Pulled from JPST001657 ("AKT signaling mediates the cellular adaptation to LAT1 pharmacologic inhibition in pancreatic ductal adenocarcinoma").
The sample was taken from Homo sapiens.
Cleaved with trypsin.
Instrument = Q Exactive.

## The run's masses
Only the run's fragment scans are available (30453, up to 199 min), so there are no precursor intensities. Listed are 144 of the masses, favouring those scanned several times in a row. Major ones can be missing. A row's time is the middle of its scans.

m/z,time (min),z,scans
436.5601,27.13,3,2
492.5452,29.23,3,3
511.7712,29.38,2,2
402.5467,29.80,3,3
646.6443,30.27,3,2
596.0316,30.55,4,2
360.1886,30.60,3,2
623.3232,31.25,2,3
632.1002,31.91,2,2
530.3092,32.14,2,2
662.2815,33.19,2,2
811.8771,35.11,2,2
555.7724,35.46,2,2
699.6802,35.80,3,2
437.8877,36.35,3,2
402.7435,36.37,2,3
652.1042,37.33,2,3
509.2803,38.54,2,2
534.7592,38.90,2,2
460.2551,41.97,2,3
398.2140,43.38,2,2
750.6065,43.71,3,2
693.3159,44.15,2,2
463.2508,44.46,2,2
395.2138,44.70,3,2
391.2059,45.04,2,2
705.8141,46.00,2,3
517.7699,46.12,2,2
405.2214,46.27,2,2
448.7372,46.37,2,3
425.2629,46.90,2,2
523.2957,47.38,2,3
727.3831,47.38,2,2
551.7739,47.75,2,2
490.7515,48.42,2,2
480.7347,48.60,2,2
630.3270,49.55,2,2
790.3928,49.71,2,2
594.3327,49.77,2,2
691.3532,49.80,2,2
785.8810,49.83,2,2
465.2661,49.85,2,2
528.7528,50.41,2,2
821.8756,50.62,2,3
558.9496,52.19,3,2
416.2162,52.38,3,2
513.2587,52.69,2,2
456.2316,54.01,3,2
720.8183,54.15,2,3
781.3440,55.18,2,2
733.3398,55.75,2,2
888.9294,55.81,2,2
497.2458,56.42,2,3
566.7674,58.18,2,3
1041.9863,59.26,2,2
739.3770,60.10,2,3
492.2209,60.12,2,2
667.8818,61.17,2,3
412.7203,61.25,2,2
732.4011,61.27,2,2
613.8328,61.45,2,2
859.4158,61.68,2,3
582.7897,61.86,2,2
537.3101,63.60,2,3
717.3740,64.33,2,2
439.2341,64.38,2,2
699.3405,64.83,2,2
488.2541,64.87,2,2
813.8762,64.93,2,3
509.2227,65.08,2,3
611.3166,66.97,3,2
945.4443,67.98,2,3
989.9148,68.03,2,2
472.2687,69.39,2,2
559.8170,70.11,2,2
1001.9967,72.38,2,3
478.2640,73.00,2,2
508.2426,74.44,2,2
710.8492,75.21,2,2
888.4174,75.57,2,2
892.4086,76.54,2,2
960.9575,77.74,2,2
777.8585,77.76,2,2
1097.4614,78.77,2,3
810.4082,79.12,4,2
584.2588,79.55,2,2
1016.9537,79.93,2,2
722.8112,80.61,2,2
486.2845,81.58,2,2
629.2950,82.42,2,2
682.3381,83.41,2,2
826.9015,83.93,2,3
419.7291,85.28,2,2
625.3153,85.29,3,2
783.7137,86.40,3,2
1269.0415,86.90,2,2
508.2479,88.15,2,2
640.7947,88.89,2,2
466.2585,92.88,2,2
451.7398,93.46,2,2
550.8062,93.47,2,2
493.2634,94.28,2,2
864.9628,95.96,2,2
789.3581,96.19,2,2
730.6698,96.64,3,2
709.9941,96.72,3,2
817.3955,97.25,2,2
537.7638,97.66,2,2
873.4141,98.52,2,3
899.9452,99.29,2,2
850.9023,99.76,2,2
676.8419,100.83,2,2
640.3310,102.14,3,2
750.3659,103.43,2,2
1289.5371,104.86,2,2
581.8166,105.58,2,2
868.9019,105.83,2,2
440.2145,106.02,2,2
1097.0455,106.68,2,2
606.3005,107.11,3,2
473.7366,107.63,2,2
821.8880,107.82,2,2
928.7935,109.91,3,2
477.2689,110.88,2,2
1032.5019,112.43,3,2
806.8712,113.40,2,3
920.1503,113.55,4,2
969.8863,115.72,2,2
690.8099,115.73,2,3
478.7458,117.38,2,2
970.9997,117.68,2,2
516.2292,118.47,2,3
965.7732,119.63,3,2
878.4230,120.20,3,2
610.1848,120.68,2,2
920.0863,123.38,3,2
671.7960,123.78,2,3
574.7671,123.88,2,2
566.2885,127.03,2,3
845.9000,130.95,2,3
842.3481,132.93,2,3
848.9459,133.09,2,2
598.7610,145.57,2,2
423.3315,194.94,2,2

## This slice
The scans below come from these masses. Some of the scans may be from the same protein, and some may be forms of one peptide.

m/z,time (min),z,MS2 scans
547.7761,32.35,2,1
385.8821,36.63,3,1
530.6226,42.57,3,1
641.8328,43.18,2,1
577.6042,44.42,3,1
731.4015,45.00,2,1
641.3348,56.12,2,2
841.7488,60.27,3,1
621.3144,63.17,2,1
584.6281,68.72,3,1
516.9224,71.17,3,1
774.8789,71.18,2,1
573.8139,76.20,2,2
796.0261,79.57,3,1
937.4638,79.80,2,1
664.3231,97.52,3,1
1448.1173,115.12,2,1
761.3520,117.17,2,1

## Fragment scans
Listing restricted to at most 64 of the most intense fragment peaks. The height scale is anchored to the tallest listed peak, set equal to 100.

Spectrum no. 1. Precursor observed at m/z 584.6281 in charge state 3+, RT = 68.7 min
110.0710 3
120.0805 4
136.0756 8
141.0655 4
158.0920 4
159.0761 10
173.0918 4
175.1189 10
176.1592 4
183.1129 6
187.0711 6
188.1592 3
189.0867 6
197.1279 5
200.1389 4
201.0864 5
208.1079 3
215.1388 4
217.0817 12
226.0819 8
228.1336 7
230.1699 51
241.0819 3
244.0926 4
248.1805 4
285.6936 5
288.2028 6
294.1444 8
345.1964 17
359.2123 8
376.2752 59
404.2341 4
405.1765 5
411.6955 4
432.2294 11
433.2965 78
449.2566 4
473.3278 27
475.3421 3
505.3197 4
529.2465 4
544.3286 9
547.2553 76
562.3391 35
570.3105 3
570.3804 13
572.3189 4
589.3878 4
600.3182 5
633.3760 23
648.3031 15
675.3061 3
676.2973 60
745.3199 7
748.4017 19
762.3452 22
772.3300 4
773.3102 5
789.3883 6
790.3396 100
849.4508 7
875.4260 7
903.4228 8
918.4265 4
Candidates:
1) (tmt)-DSDENLTDAEGK(tmt) | 99%
Annotated peaks:
DA-CO internal: 159.0761
AE-CO internal: 173.0918
DA internal: 187.0711
TD-CO internal: 189.0867
LT-H2O internal: 197.1279
NL-CO internal: 200.1389
AE internal: 201.0864
LT internal: 215.1388
TD internal: 217.0817
EN-H2O internal: 226.0819
NL internal: 228.1336
tag ion: 230.1699
EN internal: 244.0926
b1+: 345.1964
y1+: 376.2752
a2+: 404.2341
b2+: 432.2294
y2+: 433.2965
b3-H2O+: 529.2465
y3-H2O+: 544.3286
b3+: 547.2553
y3+: 562.3391
y4+: 633.3760
a4+: 648.3031
b4+: 676.2973
y5+: 748.4017
a5+: 762.3452
b5-H2O+: 772.3300
b5-NH3+: 773.3102
b5+: 790.3396
y6+: 849.4508
a6+: 875.4260
b6+: 903.4228

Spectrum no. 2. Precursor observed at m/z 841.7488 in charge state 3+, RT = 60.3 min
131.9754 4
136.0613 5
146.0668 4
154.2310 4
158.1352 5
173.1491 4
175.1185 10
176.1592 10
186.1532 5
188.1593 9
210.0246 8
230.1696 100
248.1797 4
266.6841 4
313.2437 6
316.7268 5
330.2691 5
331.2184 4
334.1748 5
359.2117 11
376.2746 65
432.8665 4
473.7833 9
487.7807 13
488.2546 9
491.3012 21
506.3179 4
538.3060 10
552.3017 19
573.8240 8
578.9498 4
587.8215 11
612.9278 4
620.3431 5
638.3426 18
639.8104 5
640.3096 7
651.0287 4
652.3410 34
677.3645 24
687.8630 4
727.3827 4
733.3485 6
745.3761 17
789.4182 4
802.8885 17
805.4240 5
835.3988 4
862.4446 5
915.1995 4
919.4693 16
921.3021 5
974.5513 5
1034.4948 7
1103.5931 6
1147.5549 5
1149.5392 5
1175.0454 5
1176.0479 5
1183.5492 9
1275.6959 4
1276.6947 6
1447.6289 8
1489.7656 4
Candidates:
1) (tmt)-EEK(tmt)EEAEADDGGQGEDK(tmt) | 99%
Annotated peaks:
tag ion: 230.1696
a1+: 331.2184
b1+: 359.2117
y1+: 376.2746
b4++: 487.7807
b2+: 488.2546
y2+: 491.3012
b5++: 552.3017
b6++: 587.8215
y3+: 620.3431
b7++: 652.3410
y4+: 677.3645
b8++: 687.8630
b9++: 745.3761
b10++: 802.8885
y5+: 805.4240
y6+: 862.4446
y7+: 919.4693
b4+: 974.5513
y8+: 1034.4948
b5+: 1103.5931

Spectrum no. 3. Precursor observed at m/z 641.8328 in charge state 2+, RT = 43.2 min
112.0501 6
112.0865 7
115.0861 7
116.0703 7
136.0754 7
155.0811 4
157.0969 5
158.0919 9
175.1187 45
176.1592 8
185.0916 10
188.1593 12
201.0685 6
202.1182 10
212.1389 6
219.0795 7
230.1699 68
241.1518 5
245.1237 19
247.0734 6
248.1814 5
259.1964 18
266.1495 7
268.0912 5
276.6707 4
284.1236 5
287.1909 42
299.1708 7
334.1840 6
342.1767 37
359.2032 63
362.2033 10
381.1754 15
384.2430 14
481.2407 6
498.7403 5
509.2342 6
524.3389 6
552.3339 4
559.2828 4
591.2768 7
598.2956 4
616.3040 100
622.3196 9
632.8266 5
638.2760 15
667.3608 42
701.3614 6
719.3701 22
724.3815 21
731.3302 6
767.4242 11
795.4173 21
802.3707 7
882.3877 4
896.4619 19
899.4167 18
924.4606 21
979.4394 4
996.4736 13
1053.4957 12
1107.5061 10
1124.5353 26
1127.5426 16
Candidates:
1) (tmt)-GPPAN(deam)GAEPSR | 99%
Annotated peaks:
Imm-R-NH3: 112.0865
PS-CO internal: 157.0969
y1-NH3+: 158.0919
y1+: 175.1187
PS internal: 185.0916
tag ion: 230.1699
y2-NH3+: 245.1237
a1+: 259.1964
PPA internal: 266.1495
PAN(deam) internal: 284.1236
b1+: 287.1909
y3-NH3+: 342.1767
y3+: 359.2032
PPAN(deam) internal: 381.1754
b2+: 384.2430
y10++: 498.7403
PPAN(deam)GA internal: 509.2342
a4+: 524.3389
b4+: 552.3339
y5+: 559.2828
y6-H2O+: 598.2956
y6+: 616.3040
precursor-H2O++: 632.8266
b5+: 667.3608
b6+: 724.3815
y7+: 731.3302
a7+: 767.4242
b7+: 795.4173
y8+: 802.3707
y9-NH3+: 882.3877
a8+: 896.4619
y9+: 899.4167
b8+: 924.4606
y10-NH3+: 979.4394
y10+: 996.4736

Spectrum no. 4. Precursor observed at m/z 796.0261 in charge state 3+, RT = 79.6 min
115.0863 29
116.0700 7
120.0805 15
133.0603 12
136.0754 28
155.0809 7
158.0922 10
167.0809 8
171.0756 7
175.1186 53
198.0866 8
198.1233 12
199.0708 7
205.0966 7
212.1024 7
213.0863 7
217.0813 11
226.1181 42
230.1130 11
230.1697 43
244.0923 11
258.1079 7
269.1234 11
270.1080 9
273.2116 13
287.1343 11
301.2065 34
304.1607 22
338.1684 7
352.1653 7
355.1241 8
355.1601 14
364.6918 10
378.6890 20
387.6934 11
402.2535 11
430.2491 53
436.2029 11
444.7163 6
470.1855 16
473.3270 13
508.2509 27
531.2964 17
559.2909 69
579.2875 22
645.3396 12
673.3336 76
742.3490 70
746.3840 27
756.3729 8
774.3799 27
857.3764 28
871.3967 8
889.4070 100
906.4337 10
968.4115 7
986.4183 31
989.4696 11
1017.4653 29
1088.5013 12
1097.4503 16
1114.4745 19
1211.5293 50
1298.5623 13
Candidates:
1) (tmt)-AEENTDQASPQEDYAGFER | 99%
Annotated peaks:
Imm-F: 120.0805
Imm-Y: 136.0754
y1-NH3+: 158.0922
y1+: 175.1186
TD-H2O internal: 199.0708
GF internal: 205.0966
TD internal: 217.0813
y3++: 226.1181
QE-CO internal: 230.1130
tag ion: 230.1697
EN internal: 244.0923
QE internal: 258.1079
a1+: 273.2116
y2-NH3+: 287.1343
b1+: 301.2065
y2+: 304.1607
PQE internal: 355.1601
a2+: 402.2535
b2+: 430.2491
PQED internal: 470.1855
y4+: 508.2509
a3+: 531.2964
b3+: 559.2909
y5+: 579.2875
a4+: 645.3396
b4+: 673.3336
y6+: 742.3490
a5+: 746.3840
b5-H2O+: 756.3729
b5+: 774.3799
y7+: 857.3764
b6-H2O+: 871.3967
b6+: 889.4070
y8-H2O+: 968.4115
y8+: 986.4183
a7+: 989.4696
b7+: 1017.4653
b8+: 1088.5013
y9-NH3+: 1097.4503
y9+: 1114.4745
y10+: 1211.5293
y11+: 1298.5623

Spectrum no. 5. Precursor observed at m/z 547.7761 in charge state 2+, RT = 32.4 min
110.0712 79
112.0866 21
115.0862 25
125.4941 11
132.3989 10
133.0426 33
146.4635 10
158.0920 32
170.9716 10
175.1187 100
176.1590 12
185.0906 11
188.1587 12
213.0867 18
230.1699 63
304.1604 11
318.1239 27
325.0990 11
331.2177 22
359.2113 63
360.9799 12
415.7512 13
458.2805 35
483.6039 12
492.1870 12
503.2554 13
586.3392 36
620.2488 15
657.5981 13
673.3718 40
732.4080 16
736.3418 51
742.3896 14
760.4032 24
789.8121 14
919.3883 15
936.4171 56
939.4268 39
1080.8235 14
Candidates:
1) (tmt)-EVQSSC(cam)R | 99%
Annotated peaks:
Imm-R-NH3: 112.0866
Imm-C(cam): 133.0426
y1-NH3+: 158.0920
y1+: 175.1187
tag ion: 230.1699
y2-NH3+: 318.1239
a1+: 331.2177
b1+: 359.2113
b2+: 458.2805
y4-NH3+: 492.1870
b3+: 586.3392
y5-NH3+: 620.2488
b4+: 673.3718
a5+: 732.4080
y6+: 736.3418
b5-H2O+: 742.3896
b5+: 760.4032

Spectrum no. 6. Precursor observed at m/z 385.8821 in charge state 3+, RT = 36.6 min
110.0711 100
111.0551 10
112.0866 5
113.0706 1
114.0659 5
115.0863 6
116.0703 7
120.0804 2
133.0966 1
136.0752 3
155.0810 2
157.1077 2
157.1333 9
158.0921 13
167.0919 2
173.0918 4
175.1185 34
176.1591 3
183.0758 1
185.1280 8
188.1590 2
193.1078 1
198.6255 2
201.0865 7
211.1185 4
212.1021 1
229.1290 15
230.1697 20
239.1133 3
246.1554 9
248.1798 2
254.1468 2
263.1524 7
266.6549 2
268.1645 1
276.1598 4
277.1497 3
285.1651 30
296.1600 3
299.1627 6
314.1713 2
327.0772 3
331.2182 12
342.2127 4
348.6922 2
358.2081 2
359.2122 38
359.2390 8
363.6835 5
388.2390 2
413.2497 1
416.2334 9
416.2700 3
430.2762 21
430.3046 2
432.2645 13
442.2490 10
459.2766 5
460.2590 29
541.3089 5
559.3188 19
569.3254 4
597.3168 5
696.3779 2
Candidates:
1) (tmt)-ETHEALAR | 99%
Annotated peaks:
Imm-H: 110.0711
Imm-R-NH3: 112.0866
y1-H2O+: 157.1077
AL-CO internal: 157.1333
y1-NH3+: 158.0921
EA-CO internal: 173.0918
y1+: 175.1185
EA-H2O internal: 183.0758
AL internal: 185.1280
EA internal: 201.0865
TH-CO internal: 211.1185
y2-NH3+: 229.1290
tag ion: 230.1697
TH internal: 239.1133
y2+: 246.1554
EAL-H2O internal: 296.1600
b3++: 299.1627
EAL internal: 314.1713
a1+: 331.2182
y3-NH3+: 342.2127
y6++: 348.6922
b1+: 359.2122
y3+: 359.2390
b4++: 363.6835
y4-NH3+: 413.2497
y4+: 430.2762
a2+: 432.2645
b2-H2O+: 442.2490
b2+: 460.2590
y5-H2O+: 541.3089
y5+: 559.3188
a3+: 569.3254
b3+: 597.3168
y6+: 696.3779

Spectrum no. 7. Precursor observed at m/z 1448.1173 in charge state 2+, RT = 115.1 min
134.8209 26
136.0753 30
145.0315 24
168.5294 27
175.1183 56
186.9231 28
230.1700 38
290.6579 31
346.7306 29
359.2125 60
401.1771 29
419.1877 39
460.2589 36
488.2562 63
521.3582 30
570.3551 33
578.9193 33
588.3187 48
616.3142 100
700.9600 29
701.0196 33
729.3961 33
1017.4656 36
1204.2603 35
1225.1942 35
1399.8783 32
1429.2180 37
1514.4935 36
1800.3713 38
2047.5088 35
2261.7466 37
Candidates:
1) (tmt)-EEQLYDGYDEEYDC(cam)PILDEDR | 90%
Annotated peaks:
Imm-Y: 136.0753
y1+: 175.1183
tag ion: 230.1700
b1+: 359.2125
y3-H2O+: 401.1771
y3+: 419.1877
a2+: 460.2589
b2+: 488.2562
a3+: 588.3187
b3+: 616.3142
b4+: 729.3961
y8+: 1017.4656

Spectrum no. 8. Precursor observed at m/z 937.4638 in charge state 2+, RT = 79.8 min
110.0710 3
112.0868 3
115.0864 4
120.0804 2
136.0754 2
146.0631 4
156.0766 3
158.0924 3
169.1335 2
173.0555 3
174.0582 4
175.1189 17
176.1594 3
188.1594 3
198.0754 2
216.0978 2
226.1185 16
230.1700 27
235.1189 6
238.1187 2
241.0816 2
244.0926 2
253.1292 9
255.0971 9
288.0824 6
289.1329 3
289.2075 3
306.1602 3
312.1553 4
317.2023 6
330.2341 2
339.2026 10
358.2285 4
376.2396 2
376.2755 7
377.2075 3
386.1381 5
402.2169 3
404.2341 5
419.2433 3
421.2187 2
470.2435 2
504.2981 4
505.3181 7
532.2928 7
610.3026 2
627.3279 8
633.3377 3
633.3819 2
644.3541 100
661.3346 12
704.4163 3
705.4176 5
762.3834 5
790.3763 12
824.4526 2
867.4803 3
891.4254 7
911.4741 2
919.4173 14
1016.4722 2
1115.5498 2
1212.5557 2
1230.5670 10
Candidates:
1) (tmt)-SSQEEEPVDPQLMR | 99%
Annotated peaks:
Imm-R-NH3: 112.0868
y1-NH3+: 158.0924
y1+: 175.1189
SQ internal: 216.0978
PQ internal: 226.1185
tag ion: 230.1700
y2-NH3+: 289.1329
a1+: 289.2075
y2+: 306.1602
PVD internal: 312.1553
b1+: 317.2023
PQL internal: 339.2026
a2+: 376.2396
y3-NH3+: 402.2169
b2+: 404.2341
y3+: 419.2433
y7-NH3++: 421.2187
PQLM internal: 470.2435
a3+: 504.2981
b3+: 532.2928
y5-NH3+: 627.3279
a4+: 633.3377
y5+: 644.3541
b4+: 661.3346
a5+: 762.3834
b5+: 790.3763
a6+: 891.4254
b6+: 919.4173
b7+: 1016.4722
b8+: 1115.5498
b9-H2O+: 1212.5557
b9+: 1230.5670

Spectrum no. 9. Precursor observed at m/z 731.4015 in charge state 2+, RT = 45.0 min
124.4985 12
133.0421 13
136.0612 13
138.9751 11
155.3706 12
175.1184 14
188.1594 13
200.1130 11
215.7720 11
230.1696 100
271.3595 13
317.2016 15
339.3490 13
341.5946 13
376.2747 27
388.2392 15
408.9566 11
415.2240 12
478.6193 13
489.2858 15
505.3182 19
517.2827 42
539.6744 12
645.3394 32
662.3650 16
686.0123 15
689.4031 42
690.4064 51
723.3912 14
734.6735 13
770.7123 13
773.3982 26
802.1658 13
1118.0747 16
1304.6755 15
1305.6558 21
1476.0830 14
Candidates:
1) (tmt)-SAEQQPSEK(tmt) | 99%
Annotated peaks:
tag ion: 230.1696
b1+: 317.2016
y1+: 376.2747
b2+: 388.2392
a3+: 489.2858
y2+: 505.3182
b3+: 517.2827
b4+: 645.3394
y4+: 689.4031
b5+: 773.3982

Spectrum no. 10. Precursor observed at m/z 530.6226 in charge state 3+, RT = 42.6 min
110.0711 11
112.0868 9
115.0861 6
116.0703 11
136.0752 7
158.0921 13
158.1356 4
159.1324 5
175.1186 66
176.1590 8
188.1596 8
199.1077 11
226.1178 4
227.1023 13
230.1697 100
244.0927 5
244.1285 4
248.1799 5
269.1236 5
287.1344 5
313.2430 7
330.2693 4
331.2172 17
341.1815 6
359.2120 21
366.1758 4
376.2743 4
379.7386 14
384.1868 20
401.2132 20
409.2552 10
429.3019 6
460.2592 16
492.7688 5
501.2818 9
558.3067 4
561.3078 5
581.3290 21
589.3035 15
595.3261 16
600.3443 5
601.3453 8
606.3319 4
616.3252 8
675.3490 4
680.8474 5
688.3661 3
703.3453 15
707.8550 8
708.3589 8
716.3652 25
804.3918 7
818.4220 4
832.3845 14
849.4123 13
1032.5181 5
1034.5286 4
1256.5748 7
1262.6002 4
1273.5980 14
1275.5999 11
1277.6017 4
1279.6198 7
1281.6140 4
Candidates:
1) (tmt)-ETENEK(tmt)PER | 99%
Annotated peaks:
Imm-R-NH3: 112.0868
y1-NH3+: 158.0921
y1+: 175.1186
tag ion: 230.1697
y2-NH3+: 287.1344
a1+: 331.2172
b1+: 359.2120
y4++: 379.7386
y3-NH3+: 384.1868
y3+: 401.2132
b2+: 460.2592
y6-NH3++: 492.7688
y6++: 501.2818
a3+: 561.3078
b3+: 589.3035
b6++: 595.3261
NEK(tmt) internal: 601.3453
y8++: 616.3252
a4+: 675.3490
b4+: 703.3453
a5+: 804.3918
b5+: 832.3845

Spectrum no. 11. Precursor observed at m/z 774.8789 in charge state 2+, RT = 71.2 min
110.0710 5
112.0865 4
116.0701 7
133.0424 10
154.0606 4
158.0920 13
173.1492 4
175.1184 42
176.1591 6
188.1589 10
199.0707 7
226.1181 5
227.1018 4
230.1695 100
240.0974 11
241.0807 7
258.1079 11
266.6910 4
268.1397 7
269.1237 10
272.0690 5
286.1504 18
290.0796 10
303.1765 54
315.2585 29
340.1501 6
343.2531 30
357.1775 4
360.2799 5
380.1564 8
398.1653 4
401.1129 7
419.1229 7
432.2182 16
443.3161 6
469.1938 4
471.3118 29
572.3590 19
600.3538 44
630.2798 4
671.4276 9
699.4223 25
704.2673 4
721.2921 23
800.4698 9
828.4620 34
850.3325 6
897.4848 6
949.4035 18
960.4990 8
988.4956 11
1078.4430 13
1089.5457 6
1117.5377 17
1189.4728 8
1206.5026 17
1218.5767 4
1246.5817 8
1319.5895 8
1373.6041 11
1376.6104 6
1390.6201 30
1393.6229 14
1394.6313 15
Candidates:
1) (tmt)-LQEVEC(cam)EEQR | 99%
Annotated peaks:
Imm-R-NH3: 112.0865
Imm-C(cam): 133.0424
y1-NH3+: 158.0920
y1+: 175.1184
tag ion: 230.1695
QE-H2O internal: 240.0974
QE internal: 258.1079
EC(cam)-H2O internal: 272.0690
y2-NH3+: 286.1504
EC(cam) internal: 290.0796
y2+: 303.1765
a1+: 315.2585
b1+: 343.2531
QEV internal: 357.1775
EC(cam)E-H2O internal: 401.1129
EC(cam)E internal: 419.1229
y3+: 432.2182
a2+: 443.3161
b2+: 471.3118
a3+: 572.3590
b3+: 600.3538
a4+: 671.4276
b4+: 699.4223
y5-NH3+: 704.2673
y5+: 721.2921
a5+: 800.4698
b5+: 828.4620
y6+: 850.3325
y7+: 949.4035
a6+: 960.4990
b6+: 988.4956
y8+: 1078.4430
a7+: 1089.5457
b7+: 1117.5377
y9-NH3+: 1189.4728
y9+: 1206.5026
a8+: 1218.5767
b8+: 1246.5817

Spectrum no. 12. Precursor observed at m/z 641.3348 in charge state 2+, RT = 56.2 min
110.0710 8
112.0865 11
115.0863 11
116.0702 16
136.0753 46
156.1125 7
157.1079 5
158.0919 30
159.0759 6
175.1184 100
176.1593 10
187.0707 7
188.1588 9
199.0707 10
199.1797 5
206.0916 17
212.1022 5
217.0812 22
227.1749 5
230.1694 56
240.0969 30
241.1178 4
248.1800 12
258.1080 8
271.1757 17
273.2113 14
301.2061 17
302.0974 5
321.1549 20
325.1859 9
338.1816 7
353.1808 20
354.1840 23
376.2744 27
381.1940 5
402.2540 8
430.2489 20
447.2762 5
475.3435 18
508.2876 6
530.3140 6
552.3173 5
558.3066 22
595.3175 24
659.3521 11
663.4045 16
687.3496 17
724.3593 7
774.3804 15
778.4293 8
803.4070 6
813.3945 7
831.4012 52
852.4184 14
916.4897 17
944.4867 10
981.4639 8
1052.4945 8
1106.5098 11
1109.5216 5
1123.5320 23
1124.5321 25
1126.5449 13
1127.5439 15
Candidates:
1) (tmt)-AEQESGLYR | 99%
Annotated peaks:
Imm-R-NH3: 112.0865
Imm-Y: 136.0753
y1-H2O+: 157.1079
y1-NH3+: 158.0919
y1+: 175.1184
ES-H2O internal: 199.0707
ES internal: 217.0812
tag ion: 230.1694
EQ-H2O internal: 240.0969
EQ internal: 258.1080
a1+: 273.2113
b1+: 301.2061
y2-NH3+: 321.1549
y2+: 338.1816
a2+: 402.2540
b2+: 430.2489
y4+: 508.2876
a3+: 530.3140
b3+: 558.3066
y5+: 595.3175
a4+: 659.3521
b4+: 687.3496
y6+: 724.3593
b5+: 774.3804
a6+: 803.4070
b6-H2O+: 813.3945
b6+: 831.4012
y7+: 852.4184
a7+: 916.4897
b7+: 944.4867
y8+: 981.4639

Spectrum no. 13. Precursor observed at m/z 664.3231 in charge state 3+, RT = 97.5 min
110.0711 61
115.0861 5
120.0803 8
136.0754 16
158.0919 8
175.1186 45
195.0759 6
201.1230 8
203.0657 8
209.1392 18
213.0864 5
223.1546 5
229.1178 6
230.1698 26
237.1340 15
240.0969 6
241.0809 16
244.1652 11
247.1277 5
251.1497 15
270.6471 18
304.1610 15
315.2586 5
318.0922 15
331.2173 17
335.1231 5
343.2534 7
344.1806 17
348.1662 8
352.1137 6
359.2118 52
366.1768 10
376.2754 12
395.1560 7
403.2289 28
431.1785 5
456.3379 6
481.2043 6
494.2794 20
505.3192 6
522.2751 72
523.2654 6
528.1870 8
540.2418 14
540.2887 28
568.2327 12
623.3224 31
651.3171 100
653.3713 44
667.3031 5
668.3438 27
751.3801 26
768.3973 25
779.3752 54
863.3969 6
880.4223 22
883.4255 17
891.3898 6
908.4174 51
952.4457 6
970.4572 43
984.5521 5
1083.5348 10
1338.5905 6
Candidates:
1) (tmt)-EYEQELSDDLHVER | 99%
Annotated peaks:
Imm-H: 110.0711
Imm-Y: 136.0754
y1-NH3+: 158.0919
y1+: 175.1186
LS internal: 201.1230
SD internal: 203.0657
HV-CO internal: 209.1392
LH-CO internal: 223.1546
DL internal: 229.1178
tag ion: 230.1698
HV internal: 237.1340
LH internal: 251.1497
y4++: 270.6471
y2+: 304.1610
SDD internal: 318.0922
a1+: 331.2173
b1+: 359.2118
DLH internal: 366.1768
y3+: 403.2289
LSDD internal: 431.1785
DDLH internal: 481.2043
a2+: 494.2794
b2+: 522.2751
y4-NH3+: 523.2654
y4+: 540.2887
a3+: 623.3224
b3+: 651.3171
y5+: 653.3713
a4+: 751.3801
y6+: 768.3973
b4+: 779.3752
a5+: 880.4223
y7+: 883.4255
b5-NH3+: 891.3898
b5+: 908.4174
y8-H2O+: 952.4457
y8+: 970.4572
y9+: 1083.5348
b9+: 1338.5905

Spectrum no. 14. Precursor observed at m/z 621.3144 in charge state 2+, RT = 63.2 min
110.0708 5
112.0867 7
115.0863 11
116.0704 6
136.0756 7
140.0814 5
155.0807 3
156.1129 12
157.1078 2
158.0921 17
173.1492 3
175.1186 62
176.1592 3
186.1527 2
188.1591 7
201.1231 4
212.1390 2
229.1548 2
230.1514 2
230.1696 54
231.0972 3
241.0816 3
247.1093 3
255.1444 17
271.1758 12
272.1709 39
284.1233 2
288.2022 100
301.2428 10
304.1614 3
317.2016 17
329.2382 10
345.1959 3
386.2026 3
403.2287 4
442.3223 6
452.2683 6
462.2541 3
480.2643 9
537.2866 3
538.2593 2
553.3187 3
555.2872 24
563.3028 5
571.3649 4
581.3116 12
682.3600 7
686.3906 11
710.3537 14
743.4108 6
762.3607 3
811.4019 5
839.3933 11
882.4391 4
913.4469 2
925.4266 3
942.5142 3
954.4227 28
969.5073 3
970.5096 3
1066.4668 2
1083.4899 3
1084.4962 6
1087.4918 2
Candidates:
1) (tmt)-SYTEEDLR | 99%
Annotated peaks:
Imm-R-NH3: 112.0867
Imm-Y: 136.0756
y1-H2O+: 157.1078
y1-NH3+: 158.0921
y1+: 175.1186
tag ion: 230.1696
TE internal: 231.0972
y2-NH3+: 271.1758
y2+: 288.2022
b1+: 317.2016
y3-NH3+: 386.2026
y3+: 403.2287
a2+: 452.2683
b2-H2O+: 462.2541
b2+: 480.2643
a3+: 553.3187
b3-H2O+: 563.3028
b3+: 581.3116
a4+: 682.3600
b4+: 710.3537
y6+: 762.3607
a5+: 811.4019
b5+: 839.3933
y7+: 925.4266
b6+: 954.4227

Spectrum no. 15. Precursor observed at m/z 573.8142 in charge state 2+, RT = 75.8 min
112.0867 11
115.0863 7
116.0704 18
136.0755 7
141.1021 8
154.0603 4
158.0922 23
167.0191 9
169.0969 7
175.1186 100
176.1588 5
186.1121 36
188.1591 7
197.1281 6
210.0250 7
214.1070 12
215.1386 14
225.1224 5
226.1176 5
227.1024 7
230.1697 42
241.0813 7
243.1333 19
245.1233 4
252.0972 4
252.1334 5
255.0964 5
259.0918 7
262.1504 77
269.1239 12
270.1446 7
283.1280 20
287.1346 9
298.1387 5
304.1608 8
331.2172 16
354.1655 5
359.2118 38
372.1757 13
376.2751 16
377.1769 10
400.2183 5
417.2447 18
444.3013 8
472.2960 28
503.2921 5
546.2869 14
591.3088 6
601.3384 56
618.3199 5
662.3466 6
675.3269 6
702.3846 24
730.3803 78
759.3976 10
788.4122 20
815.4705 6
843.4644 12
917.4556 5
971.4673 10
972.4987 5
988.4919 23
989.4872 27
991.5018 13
Candidates:
1) (tmt)-ELEELER | 55%
2) (tmt)-EIEELER | 40%
I/L variants: identical fragment masses.
Annotated peaks for the first candidate:
Imm-R-NH3: 112.0867
y1-NH3+: 158.0922
y1+: 175.1186
LE-CO internal: 215.1386
LE-H2O internal: 225.1224
tag ion: 230.1697
EE-H2O internal: 241.0813
LE internal: 243.1333
EE internal: 259.0918
y2-NH3+: 287.1346
y2+: 304.1608
a1+: 331.2172
LEE-H2O internal: 354.1655
b1+: 359.2118
LEE internal: 372.1757
y3-NH3+: 400.2183
y3+: 417.2447
a2+: 444.3013
b2+: 472.2960
y4+: 546.2869
b3+: 601.3384
y5+: 675.3269
a4+: 702.3846
b4+: 730.3803
y6+: 788.4122
a5+: 815.4705
b5+: 843.4644
b6+: 972.4987

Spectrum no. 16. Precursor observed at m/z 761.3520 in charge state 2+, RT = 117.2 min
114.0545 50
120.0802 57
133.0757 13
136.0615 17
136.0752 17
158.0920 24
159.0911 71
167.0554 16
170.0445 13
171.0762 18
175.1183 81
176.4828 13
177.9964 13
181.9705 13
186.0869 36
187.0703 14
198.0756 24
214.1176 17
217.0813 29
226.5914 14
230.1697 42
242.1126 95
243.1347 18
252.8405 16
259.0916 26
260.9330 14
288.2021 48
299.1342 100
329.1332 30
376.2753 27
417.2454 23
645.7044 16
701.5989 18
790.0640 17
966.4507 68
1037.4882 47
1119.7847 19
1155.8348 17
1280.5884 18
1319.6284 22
Candidates:
1) (ac)-AQGWAGFSEEELR | 99%
Annotated peaks:
b1+: 114.0545
Imm-F: 120.0802
y1-NH3+: 158.0920
Imm-W: 159.0911
y1+: 175.1183
QG internal: 186.0869
a2+: 214.1176
SE internal: 217.0813
b2+: 242.1126
EL internal: 243.1347
EE internal: 259.0916
y2+: 288.2021
b3+: 299.1342
y3+: 417.2454
y8+: 966.4507
y9+: 1037.4882
y11+: 1280.5884

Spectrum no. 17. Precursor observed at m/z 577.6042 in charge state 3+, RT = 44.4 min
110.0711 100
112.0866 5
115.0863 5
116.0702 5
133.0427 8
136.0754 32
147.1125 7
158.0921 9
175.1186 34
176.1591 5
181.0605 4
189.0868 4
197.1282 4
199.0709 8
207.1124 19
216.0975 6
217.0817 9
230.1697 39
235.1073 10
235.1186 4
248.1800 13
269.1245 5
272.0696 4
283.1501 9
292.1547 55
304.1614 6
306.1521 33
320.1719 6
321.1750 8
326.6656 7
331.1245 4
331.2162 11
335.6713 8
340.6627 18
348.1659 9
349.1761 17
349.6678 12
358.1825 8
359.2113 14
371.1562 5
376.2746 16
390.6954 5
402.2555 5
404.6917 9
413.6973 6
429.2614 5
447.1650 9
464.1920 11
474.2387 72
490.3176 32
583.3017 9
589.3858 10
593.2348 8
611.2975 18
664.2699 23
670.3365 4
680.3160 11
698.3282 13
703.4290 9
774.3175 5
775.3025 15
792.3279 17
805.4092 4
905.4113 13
Candidates:
1) (tmt)-EDHSQLQAEC(cam)ER | 99%
Annotated peaks:
Imm-H: 110.0711
Imm-R-NH3: 112.0866
Imm-C(cam): 133.0427
y1-NH3+: 158.0921
y1+: 175.1186
SQ internal: 216.0975
tag ion: 230.1697
y2+: 304.1614
b3++: 306.1521
a1+: 331.2162
b4-H2O++: 340.6627
b4++: 349.6678
b1+: 359.2113
b5-H2O++: 404.6917
b5++: 413.6973
y3-NH3+: 447.1650
y3+: 464.1920
b2+: 474.2387
a3+: 583.3017
y4+: 593.2348
b3+: 611.2975
y5+: 664.2699
a4+: 670.3365
b4-H2O+: 680.3160
b4+: 698.3282
y6-H2O+: 774.3175
y6-NH3+: 775.3025
y6+: 792.3279
y7+: 905.4113

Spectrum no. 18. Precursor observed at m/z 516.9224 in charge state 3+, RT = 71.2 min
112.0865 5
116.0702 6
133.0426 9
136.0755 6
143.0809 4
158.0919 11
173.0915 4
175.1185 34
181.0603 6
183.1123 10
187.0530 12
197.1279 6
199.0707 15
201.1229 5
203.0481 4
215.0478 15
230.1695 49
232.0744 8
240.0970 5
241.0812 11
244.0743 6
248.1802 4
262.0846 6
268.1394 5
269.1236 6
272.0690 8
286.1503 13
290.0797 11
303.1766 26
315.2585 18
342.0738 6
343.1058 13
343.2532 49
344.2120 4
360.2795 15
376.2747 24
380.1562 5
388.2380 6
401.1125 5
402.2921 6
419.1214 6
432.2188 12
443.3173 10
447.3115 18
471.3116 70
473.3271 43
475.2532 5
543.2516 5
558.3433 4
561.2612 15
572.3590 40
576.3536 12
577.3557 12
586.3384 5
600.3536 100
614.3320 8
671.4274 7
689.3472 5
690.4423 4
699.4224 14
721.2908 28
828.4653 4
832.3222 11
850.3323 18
The same neutral mass as scan 11, at another charge and at about the same time. Shared peaks include that scan's b3+, b4+, b5+, y1+, y2+, y3+, y5+ and y6+.
Candidates:
1) (tmt)-LQEVEC(cam)EEQR | 99%
Annotated peaks:
Imm-R-NH3: 112.0865
Imm-C(cam): 133.0426
y1-NH3+: 158.0919
y1+: 175.1185
tag ion: 230.1695
EC(cam)-CO internal: 262.0846
EC(cam)-H2O internal: 272.0690
y2-NH3+: 286.1503
EC(cam) internal: 290.0797
y2+: 303.1766
a1+: 315.2585
b1+: 343.2532
EC(cam)E-H2O internal: 401.1125
EC(cam)E internal: 419.1214
y3+: 432.2188
a2+: 443.3173
b2+: 471.3116
y4-H2O+: 543.2516
y4+: 561.2612
a3+: 572.3590
b3+: 600.3536
a4+: 671.4274
b4+: 699.4224
y5+: 721.2908
b5+: 828.4653
y6-H2O+: 832.3222
y6+: 850.3323

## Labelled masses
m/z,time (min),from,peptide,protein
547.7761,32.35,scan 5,(tmt)-EVQSSC(cam)R,AKAP17A
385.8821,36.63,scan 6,(tmt)-ETHEALAR,MAD1L1
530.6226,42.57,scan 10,(tmt)-ETENEK(tmt)PER,MDN1
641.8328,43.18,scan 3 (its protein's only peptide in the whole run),(tmt)-GPPAN(deam)GAEPSR,ARAF (rests on one peptide)
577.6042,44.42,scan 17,(tmt)-EDHSQLQAEC(cam)ER,MAD1L1
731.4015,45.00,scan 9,(tmt)-SAEQQPSEK(tmt),CAST
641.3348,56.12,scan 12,(tmt)-AEQESGLYR,MDN1
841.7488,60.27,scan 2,(tmt)-EEK(tmt)EEAEADDGGQGEDK(tmt),MDN1
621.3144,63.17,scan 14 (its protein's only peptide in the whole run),(tmt)-SYTEEDLR,RBM45 (rests on one peptide)
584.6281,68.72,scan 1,(tmt)-DSDENLTDAEGK(tmt),CDCA2
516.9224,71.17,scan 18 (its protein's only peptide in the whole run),(tmt)-LQEVEC(cam)EEQR,SNX1 (rests on one peptide)
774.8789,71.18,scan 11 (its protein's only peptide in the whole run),(tmt)-LQEVEC(cam)EEQR,SNX1 (rests on one peptide)
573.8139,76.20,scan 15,(tmt)-ELEELER (I or L uncertain),AKAP17A (or a close relative)
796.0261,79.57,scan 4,(tmt)-AEENTDQASPQEDYAGFER,MDN1
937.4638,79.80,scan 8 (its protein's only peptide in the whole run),(tmt)-SSQEEEPVDPQLMR,PBX2 (rests on one peptide)
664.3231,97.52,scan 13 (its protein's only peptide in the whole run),(tmt)-EYEQELSDDLHVER,MRPL55 (rests on one peptide)
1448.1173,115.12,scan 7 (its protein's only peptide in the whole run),(tmt)-EEQLYDGYDEEYDC(cam)PILDEDR,AK6 (rests on one peptide)
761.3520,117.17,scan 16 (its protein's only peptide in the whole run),(ac)-AQGWAGFSEEELR,GORAB (rests on one peptide)

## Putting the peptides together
- Scans 2, 4, 10 and 12: 4 peptides of Midasin (MDN1, Q9NU22). These scans cover residues 3546-3554, 4530-4548, 4832-4848 and 5248-5256 of its 5596 residues.
- Scans 5 and 15: 2 peptides of A-kinase anchor protein 17A (AKAP17A, Q02040). These scans cover residues 308-314 and 524-530 of its 695 residues. 1 of the peptides could also come from a close relative.
- Scans 6 and 17: 2 peptides of Mitotic spindle assembly checkpoint protein MAD1 (MAD1L1, Q9Y6D9). These scans cover residues 388-395 and 559-570 of its 718 residues.